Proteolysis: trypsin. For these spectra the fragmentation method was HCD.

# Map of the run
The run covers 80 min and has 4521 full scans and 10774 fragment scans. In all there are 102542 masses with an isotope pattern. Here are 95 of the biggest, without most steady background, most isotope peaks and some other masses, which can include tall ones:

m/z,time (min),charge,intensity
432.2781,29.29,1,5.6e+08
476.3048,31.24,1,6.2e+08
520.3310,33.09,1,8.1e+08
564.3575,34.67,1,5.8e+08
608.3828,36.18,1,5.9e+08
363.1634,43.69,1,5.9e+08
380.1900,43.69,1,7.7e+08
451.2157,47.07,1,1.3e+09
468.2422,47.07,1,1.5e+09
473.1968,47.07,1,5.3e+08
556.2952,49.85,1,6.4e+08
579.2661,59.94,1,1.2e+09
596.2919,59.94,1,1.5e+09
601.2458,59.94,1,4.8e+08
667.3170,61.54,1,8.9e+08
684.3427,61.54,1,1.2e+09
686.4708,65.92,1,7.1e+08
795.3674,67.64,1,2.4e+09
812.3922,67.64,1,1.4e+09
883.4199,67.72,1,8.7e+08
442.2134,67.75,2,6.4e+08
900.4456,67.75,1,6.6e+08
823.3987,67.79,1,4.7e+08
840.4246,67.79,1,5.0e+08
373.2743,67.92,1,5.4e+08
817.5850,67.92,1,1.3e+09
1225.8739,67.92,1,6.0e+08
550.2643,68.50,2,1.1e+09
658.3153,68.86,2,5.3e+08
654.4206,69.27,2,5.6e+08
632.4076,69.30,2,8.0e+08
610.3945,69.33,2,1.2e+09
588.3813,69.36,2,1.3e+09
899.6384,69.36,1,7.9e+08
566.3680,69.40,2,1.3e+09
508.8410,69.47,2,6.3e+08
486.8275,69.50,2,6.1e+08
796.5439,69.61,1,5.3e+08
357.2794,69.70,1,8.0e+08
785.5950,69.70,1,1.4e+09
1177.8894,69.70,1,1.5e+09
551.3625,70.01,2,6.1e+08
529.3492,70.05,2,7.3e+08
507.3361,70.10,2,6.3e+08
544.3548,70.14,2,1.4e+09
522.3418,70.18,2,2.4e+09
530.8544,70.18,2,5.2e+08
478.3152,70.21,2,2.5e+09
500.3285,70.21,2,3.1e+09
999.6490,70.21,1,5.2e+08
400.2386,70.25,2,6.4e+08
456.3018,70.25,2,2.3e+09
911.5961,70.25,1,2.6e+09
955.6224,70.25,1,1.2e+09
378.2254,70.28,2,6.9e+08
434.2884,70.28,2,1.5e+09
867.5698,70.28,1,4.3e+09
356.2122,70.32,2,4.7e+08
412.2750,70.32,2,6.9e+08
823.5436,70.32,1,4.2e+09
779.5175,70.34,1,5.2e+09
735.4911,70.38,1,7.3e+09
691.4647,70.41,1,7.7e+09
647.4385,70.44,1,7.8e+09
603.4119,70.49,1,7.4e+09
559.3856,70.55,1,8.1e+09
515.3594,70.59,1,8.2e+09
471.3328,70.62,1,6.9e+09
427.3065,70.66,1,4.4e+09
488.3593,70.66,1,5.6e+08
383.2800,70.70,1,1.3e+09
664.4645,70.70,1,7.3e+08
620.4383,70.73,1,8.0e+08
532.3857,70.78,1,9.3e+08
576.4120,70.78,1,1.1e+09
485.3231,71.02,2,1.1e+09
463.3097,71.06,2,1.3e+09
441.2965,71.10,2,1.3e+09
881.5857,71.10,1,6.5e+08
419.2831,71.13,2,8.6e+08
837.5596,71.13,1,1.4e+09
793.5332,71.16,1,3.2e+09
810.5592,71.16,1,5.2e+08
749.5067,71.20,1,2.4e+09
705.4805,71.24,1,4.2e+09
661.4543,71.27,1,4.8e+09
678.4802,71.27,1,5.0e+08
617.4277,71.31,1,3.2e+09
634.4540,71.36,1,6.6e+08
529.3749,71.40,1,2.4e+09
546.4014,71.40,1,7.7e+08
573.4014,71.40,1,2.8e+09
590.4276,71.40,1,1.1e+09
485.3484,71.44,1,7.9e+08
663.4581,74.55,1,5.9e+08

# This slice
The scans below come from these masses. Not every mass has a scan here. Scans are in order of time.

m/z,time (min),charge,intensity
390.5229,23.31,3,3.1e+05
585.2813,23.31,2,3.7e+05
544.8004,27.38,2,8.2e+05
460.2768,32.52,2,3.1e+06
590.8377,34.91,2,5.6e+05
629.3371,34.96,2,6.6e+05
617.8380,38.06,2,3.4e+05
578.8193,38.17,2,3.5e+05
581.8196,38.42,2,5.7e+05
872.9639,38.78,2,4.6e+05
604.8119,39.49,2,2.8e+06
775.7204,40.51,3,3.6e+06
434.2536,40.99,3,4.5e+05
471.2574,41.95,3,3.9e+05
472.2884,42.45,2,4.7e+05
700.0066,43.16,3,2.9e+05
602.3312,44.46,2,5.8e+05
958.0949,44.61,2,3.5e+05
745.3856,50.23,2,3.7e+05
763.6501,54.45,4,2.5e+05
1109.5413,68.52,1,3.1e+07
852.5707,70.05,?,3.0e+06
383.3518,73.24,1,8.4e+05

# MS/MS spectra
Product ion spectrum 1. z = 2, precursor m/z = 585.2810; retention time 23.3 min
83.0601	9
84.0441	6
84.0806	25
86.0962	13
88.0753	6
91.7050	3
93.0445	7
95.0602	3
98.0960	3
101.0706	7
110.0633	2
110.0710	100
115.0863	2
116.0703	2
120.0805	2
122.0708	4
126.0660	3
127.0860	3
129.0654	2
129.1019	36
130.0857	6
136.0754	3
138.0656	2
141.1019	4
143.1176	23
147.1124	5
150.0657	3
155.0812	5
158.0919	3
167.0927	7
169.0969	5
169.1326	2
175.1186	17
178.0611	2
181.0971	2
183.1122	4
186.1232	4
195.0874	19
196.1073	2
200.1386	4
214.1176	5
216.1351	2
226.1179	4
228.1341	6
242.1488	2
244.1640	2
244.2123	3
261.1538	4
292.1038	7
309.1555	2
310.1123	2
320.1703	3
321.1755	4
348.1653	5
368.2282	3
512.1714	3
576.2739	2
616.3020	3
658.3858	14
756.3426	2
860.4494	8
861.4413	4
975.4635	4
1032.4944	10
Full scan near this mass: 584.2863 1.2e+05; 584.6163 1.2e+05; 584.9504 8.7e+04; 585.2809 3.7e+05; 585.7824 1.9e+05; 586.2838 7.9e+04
Suggested sequence: HGDSDLQLER
Confidence: 0.99
Annotated peaks: 84.0441 = E-H2O immonium; 86.0962 = L/I immonium; 101.0706 = Q immonium; 110.0710 = H immonium; 158.0919 = y(1)-NH3; 167.0927 = a(2); 175.1186 = y(1); 195.0874 = b(2); 242.1488 = int LQ; 292.1038 = b(3)-H2O; 310.1123 = b(3); 512.1714 = b(5); 576.2739 = precursor-H2O^2; 658.3858 = y(5); 860.4494 = y(7); 975.4635 = y(8); 1032.4944 = y(9)

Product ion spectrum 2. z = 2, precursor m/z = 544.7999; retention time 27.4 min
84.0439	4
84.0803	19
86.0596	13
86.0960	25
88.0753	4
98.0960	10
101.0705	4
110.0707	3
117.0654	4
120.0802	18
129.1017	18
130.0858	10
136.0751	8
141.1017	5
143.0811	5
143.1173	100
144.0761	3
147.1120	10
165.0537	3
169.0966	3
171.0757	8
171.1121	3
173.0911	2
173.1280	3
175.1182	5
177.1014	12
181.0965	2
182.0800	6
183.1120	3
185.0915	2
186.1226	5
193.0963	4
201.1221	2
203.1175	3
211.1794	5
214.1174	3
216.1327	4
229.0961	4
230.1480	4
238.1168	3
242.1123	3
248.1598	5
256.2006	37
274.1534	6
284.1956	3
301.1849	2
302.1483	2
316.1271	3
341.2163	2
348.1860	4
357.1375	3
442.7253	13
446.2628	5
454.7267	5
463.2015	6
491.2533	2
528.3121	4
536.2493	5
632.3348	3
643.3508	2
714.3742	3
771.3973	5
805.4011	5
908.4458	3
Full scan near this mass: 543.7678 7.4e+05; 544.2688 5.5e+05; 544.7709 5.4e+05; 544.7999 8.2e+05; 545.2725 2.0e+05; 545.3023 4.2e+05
Suggested sequence: [Carbamidomethyl]-ILGATIDNSK
Confidence: 0.35
Annotated peaks: 84.0803 = K-NH3 immonium; 86.0960 = L/I immonium; 129.1017 = y(1)-H2O; 130.0858 = y(1)-NH3; 143.1173 = a(1); 147.1120 = y(1); 171.1121 = b(1); 173.0911 = int AT; 216.1327 = y(2)-H2O; 256.2006 = a(2); 284.1956 = b(2); 341.2163 = b(3); 348.1860 = y(3); 805.4011 = y(8)

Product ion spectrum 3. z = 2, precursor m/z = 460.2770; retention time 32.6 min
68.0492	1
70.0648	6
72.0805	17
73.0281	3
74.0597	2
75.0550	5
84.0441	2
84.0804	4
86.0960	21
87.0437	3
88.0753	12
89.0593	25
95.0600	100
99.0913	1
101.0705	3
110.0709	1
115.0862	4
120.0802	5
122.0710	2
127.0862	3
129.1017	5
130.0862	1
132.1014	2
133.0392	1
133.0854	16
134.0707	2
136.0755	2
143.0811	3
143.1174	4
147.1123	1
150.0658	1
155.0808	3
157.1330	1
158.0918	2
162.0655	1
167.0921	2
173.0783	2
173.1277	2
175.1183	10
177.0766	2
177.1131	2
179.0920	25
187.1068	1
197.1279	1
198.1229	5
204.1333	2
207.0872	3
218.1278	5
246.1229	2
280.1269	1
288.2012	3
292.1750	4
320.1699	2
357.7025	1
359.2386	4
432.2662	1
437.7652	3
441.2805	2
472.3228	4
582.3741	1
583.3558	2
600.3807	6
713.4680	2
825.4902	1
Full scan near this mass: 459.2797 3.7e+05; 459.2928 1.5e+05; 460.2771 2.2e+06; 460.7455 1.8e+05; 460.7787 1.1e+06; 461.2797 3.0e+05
Suggested sequence: [Carbamidomethyl]-SRFLALR
Confidence: 0.35
Annotated peaks: 86.0960 = L/I immonium; 120.0802 = F immonium; 158.0918 = y(1)-NH3; 175.1183 = y(1); 288.2012 = y(2); 359.2386 = y(3); 472.3228 = y(4)

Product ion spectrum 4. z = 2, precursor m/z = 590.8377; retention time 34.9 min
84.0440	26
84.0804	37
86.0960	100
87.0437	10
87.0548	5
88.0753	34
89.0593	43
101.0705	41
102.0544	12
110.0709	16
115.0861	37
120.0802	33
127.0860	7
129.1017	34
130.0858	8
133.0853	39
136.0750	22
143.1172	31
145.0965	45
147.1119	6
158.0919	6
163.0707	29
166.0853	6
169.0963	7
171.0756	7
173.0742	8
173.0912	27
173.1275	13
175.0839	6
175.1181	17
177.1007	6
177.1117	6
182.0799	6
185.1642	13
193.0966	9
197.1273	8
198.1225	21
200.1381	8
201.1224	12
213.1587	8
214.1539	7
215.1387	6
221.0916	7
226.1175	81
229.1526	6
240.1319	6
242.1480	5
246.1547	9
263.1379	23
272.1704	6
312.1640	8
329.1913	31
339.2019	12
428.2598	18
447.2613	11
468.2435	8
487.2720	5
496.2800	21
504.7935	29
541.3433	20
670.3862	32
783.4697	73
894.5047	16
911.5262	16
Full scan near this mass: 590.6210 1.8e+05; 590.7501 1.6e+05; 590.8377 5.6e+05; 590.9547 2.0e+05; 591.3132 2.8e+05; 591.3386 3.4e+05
Suggested sequence: TAPQIELVGPR
Confidence: 0.50
Close rivals: TAPQLELVGPR (prob. 0.50)
These differ only by I and L, which have the same mass.
Annotated peaks for the first candidate: 84.0440 = E-H2O immonium; 86.0960 = L/I immonium; 101.0705 = Q immonium; 102.0544 = E immonium; 145.0965 = a(2); 158.0919 = y(1)-NH3; 173.0912 = b(2); 175.1181 = y(1); 242.1480 = a(3); 272.1704 = y(2); 312.1640 = y(3)-NH3; 329.1913 = y(3); 339.2019 = int PQI; 428.2598 = y(4); 447.2613 = y(8)-H2O^2; 468.2435 = int PQIE; 496.2800 = y(9)-NH3^2; 504.7935 = y(9)^2; 541.3433 = y(5); 670.3862 = y(6); 783.4697 = y(7); 894.5047 = y(8)-NH3; 911.5262 = y(8)

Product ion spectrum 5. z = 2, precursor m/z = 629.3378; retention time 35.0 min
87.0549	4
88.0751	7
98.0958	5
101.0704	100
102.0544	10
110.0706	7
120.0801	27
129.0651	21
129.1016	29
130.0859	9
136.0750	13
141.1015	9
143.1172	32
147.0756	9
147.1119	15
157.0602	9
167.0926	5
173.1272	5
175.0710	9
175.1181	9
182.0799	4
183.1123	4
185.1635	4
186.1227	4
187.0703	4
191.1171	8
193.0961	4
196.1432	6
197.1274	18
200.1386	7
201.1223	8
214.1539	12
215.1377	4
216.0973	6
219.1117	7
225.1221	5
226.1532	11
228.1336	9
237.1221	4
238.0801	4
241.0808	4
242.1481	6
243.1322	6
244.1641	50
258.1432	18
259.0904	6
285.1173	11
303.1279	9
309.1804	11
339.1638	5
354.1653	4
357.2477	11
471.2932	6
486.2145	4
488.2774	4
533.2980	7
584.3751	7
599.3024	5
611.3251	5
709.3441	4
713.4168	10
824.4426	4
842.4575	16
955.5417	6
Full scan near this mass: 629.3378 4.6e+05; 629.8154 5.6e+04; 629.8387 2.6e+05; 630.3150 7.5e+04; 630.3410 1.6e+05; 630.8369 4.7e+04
Suggested sequence: SSQIEELNLPK
Confidence: 0.99
Annotated peaks: 87.0549 = N immonium; 101.0704 = Q immonium; 102.0544 = E immonium; 129.1016 = y(1)-H2O; 130.0859 = y(1)-NH3; 147.0756 = a(2); 147.1119 = y(1); 157.0602 = b(2)-H2O; 175.0710 = b(2); 226.1532 = y(2)-H2O; 244.1641 = y(2); 285.1173 = b(3)-H2O; 303.1279 = b(3); 357.2477 = y(3); 471.2932 = y(4); 486.2145 = int EELN; 533.2980 = y(9)-H2O^2; 584.3751 = y(5); 713.4168 = y(6); 824.4426 = y(7)-H2O; 842.4575 = y(7); 955.5417 = y(8)

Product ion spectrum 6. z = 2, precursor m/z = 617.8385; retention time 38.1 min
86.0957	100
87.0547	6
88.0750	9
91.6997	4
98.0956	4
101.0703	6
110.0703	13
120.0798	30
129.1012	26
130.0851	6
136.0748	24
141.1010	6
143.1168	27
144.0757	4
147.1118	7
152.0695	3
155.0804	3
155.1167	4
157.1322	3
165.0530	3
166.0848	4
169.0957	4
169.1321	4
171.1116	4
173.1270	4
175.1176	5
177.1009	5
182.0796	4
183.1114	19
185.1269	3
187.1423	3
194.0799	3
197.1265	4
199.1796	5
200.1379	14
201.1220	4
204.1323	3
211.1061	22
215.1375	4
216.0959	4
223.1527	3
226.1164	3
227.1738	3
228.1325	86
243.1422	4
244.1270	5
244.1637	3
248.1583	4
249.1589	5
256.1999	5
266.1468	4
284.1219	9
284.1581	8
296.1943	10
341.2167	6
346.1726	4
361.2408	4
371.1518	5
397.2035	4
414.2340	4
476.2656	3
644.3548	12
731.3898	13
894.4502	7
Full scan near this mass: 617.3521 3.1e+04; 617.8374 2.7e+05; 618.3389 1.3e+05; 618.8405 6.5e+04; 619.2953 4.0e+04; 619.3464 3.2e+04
Suggested sequence: LNIYSPADLTK
Confidence: 0.99
Annotated peaks: 86.0957 = L/I immonium; 87.0547 = N immonium; 129.1012 = y(1)-H2O; 130.0851 = y(1)-NH3; 136.0748 = Y immonium; 141.1010 = int PA-CO; 147.1118 = y(1); 169.0957 = int PA; 187.1423 = int LT-CO; 197.1265 = int LT-H2O; 200.1379 = a(2); 211.1061 = b(2)-NH3; 215.1375 = int LT; 228.1325 = b(2); 248.1583 = y(2); 284.1219 = int PAD; 341.2167 = b(3); 361.2408 = y(3); 371.1518 = int SPAD; 397.2035 = int PADL; 476.2656 = y(4); 644.3548 = y(6); 731.3898 = y(7); 894.4502 = y(8)

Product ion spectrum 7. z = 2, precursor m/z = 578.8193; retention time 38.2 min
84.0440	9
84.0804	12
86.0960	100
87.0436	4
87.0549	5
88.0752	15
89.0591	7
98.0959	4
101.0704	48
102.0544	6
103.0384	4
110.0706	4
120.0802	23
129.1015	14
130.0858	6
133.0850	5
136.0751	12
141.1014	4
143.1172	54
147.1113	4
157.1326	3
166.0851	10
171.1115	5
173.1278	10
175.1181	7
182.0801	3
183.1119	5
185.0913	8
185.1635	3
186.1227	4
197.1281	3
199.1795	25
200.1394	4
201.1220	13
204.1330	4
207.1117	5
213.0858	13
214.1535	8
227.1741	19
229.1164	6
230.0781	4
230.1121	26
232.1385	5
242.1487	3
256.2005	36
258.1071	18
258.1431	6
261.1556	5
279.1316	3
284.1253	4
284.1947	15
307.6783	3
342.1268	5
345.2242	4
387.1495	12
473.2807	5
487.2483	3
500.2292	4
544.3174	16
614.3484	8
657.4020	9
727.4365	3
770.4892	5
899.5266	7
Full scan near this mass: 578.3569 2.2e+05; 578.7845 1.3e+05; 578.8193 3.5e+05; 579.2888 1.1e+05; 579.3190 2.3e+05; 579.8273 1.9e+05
Suggested sequence: [Carbamidomethyl]-AEELLAQLGR
Confidence: 0.70
Annotated peaks: 84.0440 = E-H2O immonium; 86.0960 = L/I immonium; 101.0704 = a(1); 102.0544 = E immonium; 175.1181 = y(1); 230.1121 = a(2); 232.1385 = y(2); 258.1071 = b(2); 345.2242 = y(3); 387.1495 = b(3); 473.2807 = y(4); 500.2292 = b(4); 544.3174 = y(5); 657.4020 = y(6); 770.4892 = y(7); 899.5266 = y(8)

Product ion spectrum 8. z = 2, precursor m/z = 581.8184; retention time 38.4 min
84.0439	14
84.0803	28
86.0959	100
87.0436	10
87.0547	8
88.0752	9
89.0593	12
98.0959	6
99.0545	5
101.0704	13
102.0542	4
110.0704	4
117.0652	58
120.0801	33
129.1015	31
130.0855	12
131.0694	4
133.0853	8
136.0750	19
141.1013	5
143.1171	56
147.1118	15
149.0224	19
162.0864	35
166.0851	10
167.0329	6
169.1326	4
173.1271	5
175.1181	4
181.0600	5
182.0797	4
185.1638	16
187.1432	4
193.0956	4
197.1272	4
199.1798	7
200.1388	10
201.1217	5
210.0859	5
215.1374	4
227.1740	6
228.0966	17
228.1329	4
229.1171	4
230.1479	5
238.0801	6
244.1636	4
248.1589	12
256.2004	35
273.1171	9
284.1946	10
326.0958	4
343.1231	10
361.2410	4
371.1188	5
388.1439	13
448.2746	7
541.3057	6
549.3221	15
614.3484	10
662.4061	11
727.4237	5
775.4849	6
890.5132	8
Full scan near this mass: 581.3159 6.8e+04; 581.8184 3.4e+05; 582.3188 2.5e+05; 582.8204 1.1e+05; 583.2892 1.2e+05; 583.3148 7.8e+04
Suggested sequence: [Carbamidomethyl]-SQDLLTSLTK
Confidence: 0.75
Annotated peaks: 84.0439 = Q-NH3 immonium; 84.0803 = K-NH3 immonium; 86.0959 = L/I immonium; 101.0704 = Q immonium; 117.0652 = a(1); 129.1015 = y(1)-H2O; 130.0855 = y(1)-NH3; 147.1118 = y(1); 230.1479 = y(2)-H2O; 248.1589 = y(2); 273.1171 = b(2); 361.2410 = y(3); 371.1188 = b(3)-NH3; 388.1439 = b(3); 448.2746 = y(4); 549.3221 = y(5); 662.4061 = y(6); 775.4849 = y(7); 890.5132 = y(8)

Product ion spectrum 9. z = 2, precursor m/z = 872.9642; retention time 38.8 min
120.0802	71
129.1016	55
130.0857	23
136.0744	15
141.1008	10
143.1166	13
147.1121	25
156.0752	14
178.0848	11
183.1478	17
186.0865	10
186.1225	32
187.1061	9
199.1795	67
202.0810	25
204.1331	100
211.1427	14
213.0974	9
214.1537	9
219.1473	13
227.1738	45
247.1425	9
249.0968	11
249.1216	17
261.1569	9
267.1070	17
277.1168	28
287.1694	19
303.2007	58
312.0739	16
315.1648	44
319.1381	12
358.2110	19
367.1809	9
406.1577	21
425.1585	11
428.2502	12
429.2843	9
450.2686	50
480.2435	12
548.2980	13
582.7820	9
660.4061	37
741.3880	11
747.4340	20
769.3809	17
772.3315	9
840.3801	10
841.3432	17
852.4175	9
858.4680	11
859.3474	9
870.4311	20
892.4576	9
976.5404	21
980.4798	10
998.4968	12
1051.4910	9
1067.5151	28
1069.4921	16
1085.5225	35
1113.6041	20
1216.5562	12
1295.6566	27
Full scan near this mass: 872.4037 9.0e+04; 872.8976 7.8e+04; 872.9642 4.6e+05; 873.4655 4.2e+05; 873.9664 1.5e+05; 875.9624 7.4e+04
Suggested sequence: IIFEEHTQSPIFVGK
Confidence: 0.50
Close rivals: IIFEEHTQSPLFVGK (prob. 0.50)
These differ only by I and L, which have the same mass.
Annotated peaks for the first candidate: 120.0802 = F immonium; 129.1016 = y(1)-H2O; 130.0857 = y(1)-NH3; 147.1121 = y(1); 183.1478 = int PI-CO; 186.1225 = y(2)-H2O; 187.1061 = y(2)-NH3; 199.1795 = a(2); 204.1331 = y(2); 211.1427 = int PI; 219.1473 = int FV-CO; 227.1738 = b(2); 247.1425 = int FV; 249.0968 = int EH-H2O; 249.1216 = int FE-CO; 261.1569 = int IF; 267.1070 = int EH; 277.1168 = int FE; 303.2007 = y(3); 358.2110 = int PIF; 406.1577 = int FEE; 450.2686 = y(4); 548.2980 = y(10)-H2O^2; 582.7820 = b(10)-H2O^2; 660.4061 = y(6); 741.3880 = a(6); 747.4340 = y(7); 769.3809 = b(6); 852.4175 = b(7)-H2O; 858.4680 = y(8)-NH3; 870.4311 = b(7); 976.5404 = y(9); 980.4798 = b(8)-H2O; 998.4968 = b(8); 1067.5151 = b(9)-H2O; 1085.5225 = b(9); 1113.6041 = y(10); 1295.6566 = b(11)

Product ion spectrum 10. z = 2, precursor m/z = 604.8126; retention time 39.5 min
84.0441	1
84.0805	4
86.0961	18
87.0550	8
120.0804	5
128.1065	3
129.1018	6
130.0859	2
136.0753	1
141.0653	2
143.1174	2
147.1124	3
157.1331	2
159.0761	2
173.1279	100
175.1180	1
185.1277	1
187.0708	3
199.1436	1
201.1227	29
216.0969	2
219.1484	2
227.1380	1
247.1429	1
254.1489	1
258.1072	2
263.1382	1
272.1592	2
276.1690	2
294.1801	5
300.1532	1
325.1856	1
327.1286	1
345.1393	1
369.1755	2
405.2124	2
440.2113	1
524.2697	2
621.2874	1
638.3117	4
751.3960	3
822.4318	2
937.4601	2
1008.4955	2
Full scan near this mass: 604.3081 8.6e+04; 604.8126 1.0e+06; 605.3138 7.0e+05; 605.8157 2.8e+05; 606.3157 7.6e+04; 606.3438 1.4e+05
Suggested sequence: SLADAINTEFK
Confidence: 0.99
Annotated peaks: 84.0441 = E-H2O immonium; 84.0805 = K-NH3 immonium; 86.0961 = L/I immonium; 87.0550 = N immonium; 120.0804 = F immonium; 129.1018 = y(1)-H2O; 130.0859 = y(1)-NH3; 147.1124 = y(1); 157.1331 = int LA-CO; 159.0761 = int AD-CO; 173.1279 = a(2); 185.1277 = int LA; 187.0708 = int AD; 201.1227 = b(2); 216.0969 = int NT; 254.1489 = b(3)-H2O; 258.1072 = int ADA; 272.1592 = b(3); 276.1690 = y(2)-H2O; 294.1801 = y(2); 300.1532 = int LAD; 327.1286 = int NTE-H2O; 345.1393 = int NTE; 369.1755 = b(4)-H2O; 405.2124 = y(3)-H2O; 440.2113 = b(5)-H2O; 524.2697 = y(4); 621.2874 = y(5)-NH3; 638.3117 = y(5); 751.3960 = y(6); 822.4318 = y(7); 937.4601 = y(8); 1008.4955 = y(9)

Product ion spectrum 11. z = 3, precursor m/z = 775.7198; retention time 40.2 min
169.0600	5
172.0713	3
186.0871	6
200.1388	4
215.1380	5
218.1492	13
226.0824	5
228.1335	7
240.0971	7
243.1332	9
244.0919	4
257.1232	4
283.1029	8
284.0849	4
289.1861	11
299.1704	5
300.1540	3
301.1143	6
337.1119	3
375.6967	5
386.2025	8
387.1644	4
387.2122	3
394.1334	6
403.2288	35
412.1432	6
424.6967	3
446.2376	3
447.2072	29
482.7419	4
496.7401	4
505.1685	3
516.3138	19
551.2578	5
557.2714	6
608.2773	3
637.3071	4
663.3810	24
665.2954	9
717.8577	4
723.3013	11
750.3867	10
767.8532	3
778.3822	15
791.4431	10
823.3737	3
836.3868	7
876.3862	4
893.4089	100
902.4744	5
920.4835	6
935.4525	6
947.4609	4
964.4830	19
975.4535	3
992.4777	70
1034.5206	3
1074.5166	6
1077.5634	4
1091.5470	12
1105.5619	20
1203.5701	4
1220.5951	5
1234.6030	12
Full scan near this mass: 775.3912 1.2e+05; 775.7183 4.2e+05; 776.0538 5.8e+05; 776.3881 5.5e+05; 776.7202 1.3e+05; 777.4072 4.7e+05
Suggested sequence: none found

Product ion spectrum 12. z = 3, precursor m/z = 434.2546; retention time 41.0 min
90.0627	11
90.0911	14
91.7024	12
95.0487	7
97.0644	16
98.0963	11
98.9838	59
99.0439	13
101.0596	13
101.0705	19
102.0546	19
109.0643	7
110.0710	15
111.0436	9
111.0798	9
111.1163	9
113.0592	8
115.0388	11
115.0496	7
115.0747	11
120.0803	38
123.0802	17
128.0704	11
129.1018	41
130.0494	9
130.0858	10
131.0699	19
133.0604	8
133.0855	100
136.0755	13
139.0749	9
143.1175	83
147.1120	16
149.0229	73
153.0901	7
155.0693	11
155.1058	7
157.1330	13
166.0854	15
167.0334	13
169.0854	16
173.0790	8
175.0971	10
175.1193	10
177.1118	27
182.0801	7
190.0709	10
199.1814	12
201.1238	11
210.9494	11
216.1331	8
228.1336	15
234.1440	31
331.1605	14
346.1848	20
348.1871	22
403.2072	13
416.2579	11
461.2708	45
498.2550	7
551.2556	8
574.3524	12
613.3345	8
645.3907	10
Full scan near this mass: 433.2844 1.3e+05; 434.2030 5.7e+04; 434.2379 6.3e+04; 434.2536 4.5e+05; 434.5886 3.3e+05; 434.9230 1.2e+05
Suggested sequence: [Carbamidomethyl]-LKDLEALLNSK
Confidence: 0.65
Annotated peaks: 102.0546 = E immonium; 109.0643 = y(2)-NH3^2; 129.1018 = y(1)-H2O; 130.0858 = y(1)-NH3; 143.1175 = a(1); 147.1120 = y(1); 166.0854 = y(3)-NH3^2; 216.1331 = y(2)-H2O; 234.1440 = y(2); 331.1605 = y(3)-NH3; 348.1871 = y(3); 461.2708 = y(4); 574.3524 = y(5); 645.3907 = y(6)

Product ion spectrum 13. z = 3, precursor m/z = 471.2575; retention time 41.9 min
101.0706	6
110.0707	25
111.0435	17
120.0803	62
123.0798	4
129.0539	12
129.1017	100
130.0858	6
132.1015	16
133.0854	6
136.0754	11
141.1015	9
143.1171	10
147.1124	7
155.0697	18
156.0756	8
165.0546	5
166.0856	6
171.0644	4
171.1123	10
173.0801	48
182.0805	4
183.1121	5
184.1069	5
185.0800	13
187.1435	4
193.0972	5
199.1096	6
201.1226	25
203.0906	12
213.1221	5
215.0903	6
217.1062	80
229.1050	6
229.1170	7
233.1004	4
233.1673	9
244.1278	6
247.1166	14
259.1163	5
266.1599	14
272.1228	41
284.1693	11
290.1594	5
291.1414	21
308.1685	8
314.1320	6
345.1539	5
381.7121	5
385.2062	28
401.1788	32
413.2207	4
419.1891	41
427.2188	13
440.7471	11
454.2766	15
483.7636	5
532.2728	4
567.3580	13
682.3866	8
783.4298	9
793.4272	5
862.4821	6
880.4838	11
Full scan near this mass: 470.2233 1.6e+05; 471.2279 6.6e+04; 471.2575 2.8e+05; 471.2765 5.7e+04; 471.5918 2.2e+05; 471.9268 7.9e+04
Suggested sequence: [Carbamidomethyl]-VDLFPTDIGLHK
Confidence: 0.65
Close rivals: VD[Carbamidomethyl]LFPTDIGLHK (prob. 0.05)
These differ only in where the modification sits.
Annotated peaks for the first candidate: 110.0707 = H immonium; 120.0803 = F immonium; 129.1017 = a(1); 130.0858 = y(1)-NH3; 147.1124 = y(1); 244.1278 = a(2); 266.1599 = y(2)-H2O; 272.1228 = b(2); 284.1693 = y(2); 308.1685 = int GLH; 314.1320 = int PTD; 385.2062 = b(3); 427.2188 = int PTDI; 440.7471 = y(8)^2; 454.2766 = y(4); 532.2728 = b(4); 567.3580 = y(5); 682.3866 = y(6); 783.4298 = y(7); 862.4821 = y(8)-H2O; 880.4838 = y(8)

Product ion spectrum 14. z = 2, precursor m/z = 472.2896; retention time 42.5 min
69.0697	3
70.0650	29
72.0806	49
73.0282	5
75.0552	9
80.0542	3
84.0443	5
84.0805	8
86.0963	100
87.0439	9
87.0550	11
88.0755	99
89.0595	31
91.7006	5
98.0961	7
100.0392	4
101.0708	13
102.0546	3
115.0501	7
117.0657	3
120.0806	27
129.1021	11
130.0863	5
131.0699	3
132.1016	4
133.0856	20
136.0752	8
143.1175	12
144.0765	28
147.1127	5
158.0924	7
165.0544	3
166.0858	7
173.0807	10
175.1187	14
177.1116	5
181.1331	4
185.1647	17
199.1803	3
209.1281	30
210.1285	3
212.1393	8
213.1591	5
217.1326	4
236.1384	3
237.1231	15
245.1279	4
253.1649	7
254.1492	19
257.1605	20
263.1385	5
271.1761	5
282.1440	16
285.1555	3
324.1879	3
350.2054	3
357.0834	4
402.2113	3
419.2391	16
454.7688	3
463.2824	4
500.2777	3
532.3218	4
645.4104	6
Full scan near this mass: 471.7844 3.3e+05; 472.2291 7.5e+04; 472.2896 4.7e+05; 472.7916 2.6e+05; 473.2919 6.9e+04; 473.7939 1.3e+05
Suggested sequence: VAQILPFR
Confidence: 0.60
Annotated peaks: 70.0650 = P immonium; 72.0806 = V immonium; 84.0443 = Q-NH3 immonium; 86.0963 = L/I immonium; 101.0708 = Q immonium; 120.0806 = F immonium; 143.1175 = a(2); 158.0924 = y(1)-NH3; 175.1187 = y(1); 271.1761 = a(3); 282.1440 = b(3)-NH3; 402.2113 = y(3)-NH3; 419.2391 = y(3); 463.2824 = precursor-H2O^2; 532.3218 = y(4); 645.4104 = y(5)

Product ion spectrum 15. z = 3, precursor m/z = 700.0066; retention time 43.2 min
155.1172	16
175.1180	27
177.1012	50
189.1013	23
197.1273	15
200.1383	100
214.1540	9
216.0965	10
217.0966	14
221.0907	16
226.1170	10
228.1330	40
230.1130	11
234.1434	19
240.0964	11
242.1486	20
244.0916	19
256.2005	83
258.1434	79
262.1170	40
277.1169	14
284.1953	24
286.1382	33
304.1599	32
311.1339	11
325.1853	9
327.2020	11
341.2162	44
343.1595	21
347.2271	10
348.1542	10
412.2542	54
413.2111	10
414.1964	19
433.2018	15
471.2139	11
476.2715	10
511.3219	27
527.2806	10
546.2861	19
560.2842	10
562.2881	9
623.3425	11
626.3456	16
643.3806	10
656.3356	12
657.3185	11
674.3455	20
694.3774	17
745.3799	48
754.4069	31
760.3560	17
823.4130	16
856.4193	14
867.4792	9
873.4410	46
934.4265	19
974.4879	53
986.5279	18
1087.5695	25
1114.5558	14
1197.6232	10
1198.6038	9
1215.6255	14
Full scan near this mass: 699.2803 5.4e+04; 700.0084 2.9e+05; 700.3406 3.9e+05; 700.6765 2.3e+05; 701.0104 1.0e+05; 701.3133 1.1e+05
Suggested sequence: [Carbamidomethyl]-GIVDQSQQAYQEAFEISK
Confidence: 0.75
Annotated peaks: 200.1383 = a(2); 228.1330 = b(2); 234.1434 = y(2); 327.2020 = b(3); 347.2271 = y(3); 476.2715 = y(4); 623.3425 = y(5); 657.3185 = b(6); 694.3774 = y(6); 823.4130 = y(7); 1114.5558 = y(9)

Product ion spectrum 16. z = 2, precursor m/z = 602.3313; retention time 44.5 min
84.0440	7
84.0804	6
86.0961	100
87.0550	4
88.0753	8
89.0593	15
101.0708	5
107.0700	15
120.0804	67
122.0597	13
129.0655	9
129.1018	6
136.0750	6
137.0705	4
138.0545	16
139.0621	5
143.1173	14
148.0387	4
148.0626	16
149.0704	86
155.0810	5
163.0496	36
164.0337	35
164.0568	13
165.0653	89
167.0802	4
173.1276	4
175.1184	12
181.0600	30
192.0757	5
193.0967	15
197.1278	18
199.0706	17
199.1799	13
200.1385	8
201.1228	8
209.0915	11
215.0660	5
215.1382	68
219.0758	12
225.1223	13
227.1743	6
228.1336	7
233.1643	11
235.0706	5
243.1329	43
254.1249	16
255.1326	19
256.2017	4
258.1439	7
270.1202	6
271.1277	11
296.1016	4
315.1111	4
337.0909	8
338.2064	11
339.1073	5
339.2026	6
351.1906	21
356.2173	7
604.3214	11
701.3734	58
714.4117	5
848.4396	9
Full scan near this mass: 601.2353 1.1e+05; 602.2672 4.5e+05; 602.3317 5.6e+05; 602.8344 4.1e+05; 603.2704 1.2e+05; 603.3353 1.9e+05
Suggested sequence: EILFPGC[Carbamidomethyl]VLR
Confidence: 0.99
Annotated peaks: 84.0440 = E-H2O immonium; 86.0961 = L/I immonium; 120.0804 = F immonium; 175.1184 = y(1); 215.1382 = a(2); 225.1223 = b(2)-H2O; 243.1329 = b(2); 315.1111 = int PGC[Carbamidomethyl]; 338.2064 = b(3)-H2O; 351.1906 = y(6)^2; 356.2173 = b(3); 604.3214 = y(5); 701.3734 = y(6); 848.4396 = y(7)

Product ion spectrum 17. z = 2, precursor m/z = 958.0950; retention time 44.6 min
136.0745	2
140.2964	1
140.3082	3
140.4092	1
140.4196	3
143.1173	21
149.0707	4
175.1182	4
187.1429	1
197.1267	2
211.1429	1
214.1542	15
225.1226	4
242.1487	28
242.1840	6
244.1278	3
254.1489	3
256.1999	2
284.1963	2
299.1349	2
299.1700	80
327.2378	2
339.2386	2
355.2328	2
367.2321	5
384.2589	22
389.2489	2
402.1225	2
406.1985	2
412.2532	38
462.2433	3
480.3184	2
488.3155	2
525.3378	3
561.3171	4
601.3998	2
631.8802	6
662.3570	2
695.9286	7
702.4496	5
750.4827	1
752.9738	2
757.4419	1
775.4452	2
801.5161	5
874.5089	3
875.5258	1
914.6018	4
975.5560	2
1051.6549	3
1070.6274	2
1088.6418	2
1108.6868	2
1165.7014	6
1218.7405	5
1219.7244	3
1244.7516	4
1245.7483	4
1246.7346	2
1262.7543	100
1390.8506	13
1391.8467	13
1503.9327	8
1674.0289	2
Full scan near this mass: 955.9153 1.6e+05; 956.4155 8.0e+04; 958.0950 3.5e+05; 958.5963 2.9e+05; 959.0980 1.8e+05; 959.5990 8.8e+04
Suggested sequence: [Carbamidomethyl]-LAGLLKPGGHLVTLVTLR
Confidence: 0.75
Annotated peaks: 143.1173 = a(1); 175.1182 = y(1); 214.1542 = a(2); 242.1487 = b(2); 242.1840 = int LK; 284.1963 = int GLL; 299.1700 = b(3); 339.2386 = int LKP; 355.2328 = int AGLL; 384.2589 = a(4); 389.2489 = y(3); 412.2532 = b(4); 462.2433 = int PGGHL; 488.3155 = y(4); 525.3378 = b(5); 601.3998 = y(5); 631.8802 = y(12)^2; 695.9286 = y(13)^2; 702.4496 = y(6); 750.4827 = b(7); 801.5161 = y(7); 914.6018 = y(8); 1051.6549 = y(9); 1108.6868 = y(10); 1165.7014 = y(11); 1244.7516 = y(12)-H2O; 1245.7483 = y(12)-H2O iso1; 1262.7543 = y(12); 1390.8506 = y(13); 1391.8467 = y(13) iso1; 1503.9327 = y(14); 1674.0289 = y(16)

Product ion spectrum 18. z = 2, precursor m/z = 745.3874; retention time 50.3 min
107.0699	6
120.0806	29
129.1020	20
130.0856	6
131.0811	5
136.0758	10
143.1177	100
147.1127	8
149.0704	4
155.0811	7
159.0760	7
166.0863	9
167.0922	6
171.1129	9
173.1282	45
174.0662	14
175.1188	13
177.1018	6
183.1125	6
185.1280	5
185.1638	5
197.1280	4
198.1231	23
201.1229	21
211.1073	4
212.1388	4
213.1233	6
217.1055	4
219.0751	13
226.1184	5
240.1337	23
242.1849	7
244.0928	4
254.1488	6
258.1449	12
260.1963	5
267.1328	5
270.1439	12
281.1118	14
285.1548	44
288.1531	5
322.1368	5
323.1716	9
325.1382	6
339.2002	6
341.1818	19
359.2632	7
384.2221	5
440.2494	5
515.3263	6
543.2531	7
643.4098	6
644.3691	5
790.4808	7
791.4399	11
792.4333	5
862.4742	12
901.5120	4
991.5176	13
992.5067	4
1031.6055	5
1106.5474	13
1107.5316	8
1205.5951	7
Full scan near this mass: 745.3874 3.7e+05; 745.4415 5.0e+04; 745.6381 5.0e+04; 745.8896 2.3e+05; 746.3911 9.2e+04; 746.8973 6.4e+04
Suggested sequence: [Carbamidomethyl]-LNVDEAFEQLVR
Confidence: 0.85
Annotated peaks: 120.0806 = F immonium; 143.1177 = a(1); 171.1129 = b(1); 175.1188 = y(1); 285.1548 = b(2); 384.2221 = b(3); 515.3263 = y(4); 644.3691 = y(5); 791.4399 = y(6); 862.4742 = y(7); 991.5176 = y(8); 1106.5474 = y(9)

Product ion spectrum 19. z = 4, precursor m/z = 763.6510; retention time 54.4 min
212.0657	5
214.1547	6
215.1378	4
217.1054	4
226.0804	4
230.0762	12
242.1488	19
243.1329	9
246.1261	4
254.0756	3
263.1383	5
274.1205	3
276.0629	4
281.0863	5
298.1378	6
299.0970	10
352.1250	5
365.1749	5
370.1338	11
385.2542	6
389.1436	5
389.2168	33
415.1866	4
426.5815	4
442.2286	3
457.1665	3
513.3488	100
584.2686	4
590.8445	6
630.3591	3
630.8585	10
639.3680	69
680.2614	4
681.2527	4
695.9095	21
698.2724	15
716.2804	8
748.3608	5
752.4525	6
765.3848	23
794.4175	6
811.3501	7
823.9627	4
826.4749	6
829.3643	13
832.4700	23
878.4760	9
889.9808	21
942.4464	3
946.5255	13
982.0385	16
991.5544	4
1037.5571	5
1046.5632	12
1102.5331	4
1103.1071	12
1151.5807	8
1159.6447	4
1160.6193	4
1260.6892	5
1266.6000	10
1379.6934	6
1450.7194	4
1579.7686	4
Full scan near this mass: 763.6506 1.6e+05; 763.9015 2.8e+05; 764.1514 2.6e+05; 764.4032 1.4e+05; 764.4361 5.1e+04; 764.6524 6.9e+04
Suggested sequence: [Carbamidomethyl]-DGSASGTTLLEALDC[Carbamidomethyl]ILPPTRPTDKPLR
Confidence: 0.60
Close rivals: D[Carbamidomethyl]GSASGTTLLEALDC[Carbamidomethyl]ILPPTRPTDKPLR (prob. 0.10)
These differ only in where the modification sits.
Annotated peaks for the first candidate: 212.0657 = b(2)-H2O; 215.1378 = int TL; 230.0762 = b(2); 243.1329 = int LE; 246.1261 = int C[Carbamidomethyl]I-CO; 274.1205 = int C[Carbamidomethyl]I; 276.0629 = int DC[Carbamidomethyl]; 299.0970 = b(3)-H2O; 370.1338 = b(4)-H2O; 385.2542 = y(3); 426.5815 = y(11)^3; 442.2286 = int PTDK; 457.1665 = b(5)-H2O; 513.3488 = y(4); 590.8445 = y(10)^2; 630.3591 = y(11)-H2O^2; 630.8585 = y(11)-NH3^2; 639.3680 = y(11)^2; 695.9095 = y(12)^2; 716.2804 = b(8)-H2O; 752.4525 = y(13)^2; 826.4749 = y(7); 829.3643 = b(9)-H2O; 832.4700 = y(14)^2; 889.9808 = y(15)^2; 942.4464 = b(10)-H2O; 946.5255 = y(16)^2; 982.0385 = y(17)^2; 1037.5571 = y(18)-H2O^2; 1046.5632 = y(18)^2; 1103.1071 = y(19)^2; 1159.6447 = y(20)^2; 1260.6892 = y(22)^2

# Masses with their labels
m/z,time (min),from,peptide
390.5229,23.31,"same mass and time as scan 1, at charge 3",HGDSDLQLER
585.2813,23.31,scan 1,HGDSDLQLER
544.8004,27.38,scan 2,[Carbamidomethyl]-ILGATIDNSK (only a guess)
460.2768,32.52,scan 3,[Carbamidomethyl]-SRFLALR (only a guess)
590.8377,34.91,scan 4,TAPQIELVGPR (I or L uncertain)
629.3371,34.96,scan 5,SSQIEELNLPK
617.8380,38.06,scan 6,LNIYSPADLTK
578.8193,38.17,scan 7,[Carbamidomethyl]-AEELLAQLGR (uncertain)
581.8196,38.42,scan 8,[Carbamidomethyl]-SQDLLTSLTK (uncertain)
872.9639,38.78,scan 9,IIFEEHTQSPIFVGK (I or L uncertain)
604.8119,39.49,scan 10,SLADAINTEFK
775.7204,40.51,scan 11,unlabelled
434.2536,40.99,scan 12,[Carbamidomethyl]-LKDLEALLNSK (uncertain)
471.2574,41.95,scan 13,[Carbamidomethyl]-VDLFPTDIGLHK (uncertain)
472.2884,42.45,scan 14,VAQILPFR (uncertain)
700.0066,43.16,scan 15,[Carbamidomethyl]-GIVDQSQQAYQEAFEISK (uncertain)
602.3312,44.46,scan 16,EILFPGC[Carbamidomethyl]VLR
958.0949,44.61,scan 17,[Carbamidomethyl]-LAGLLKPGGHLVTLVTLR (uncertain)
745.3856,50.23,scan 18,[Carbamidomethyl]-LNVDEAFEQLVR
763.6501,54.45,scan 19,[Carbamidomethyl]-DGSASGTTLLEALDC[Carbamidomethyl]ILPPTRPTDKPLR (uncertain)
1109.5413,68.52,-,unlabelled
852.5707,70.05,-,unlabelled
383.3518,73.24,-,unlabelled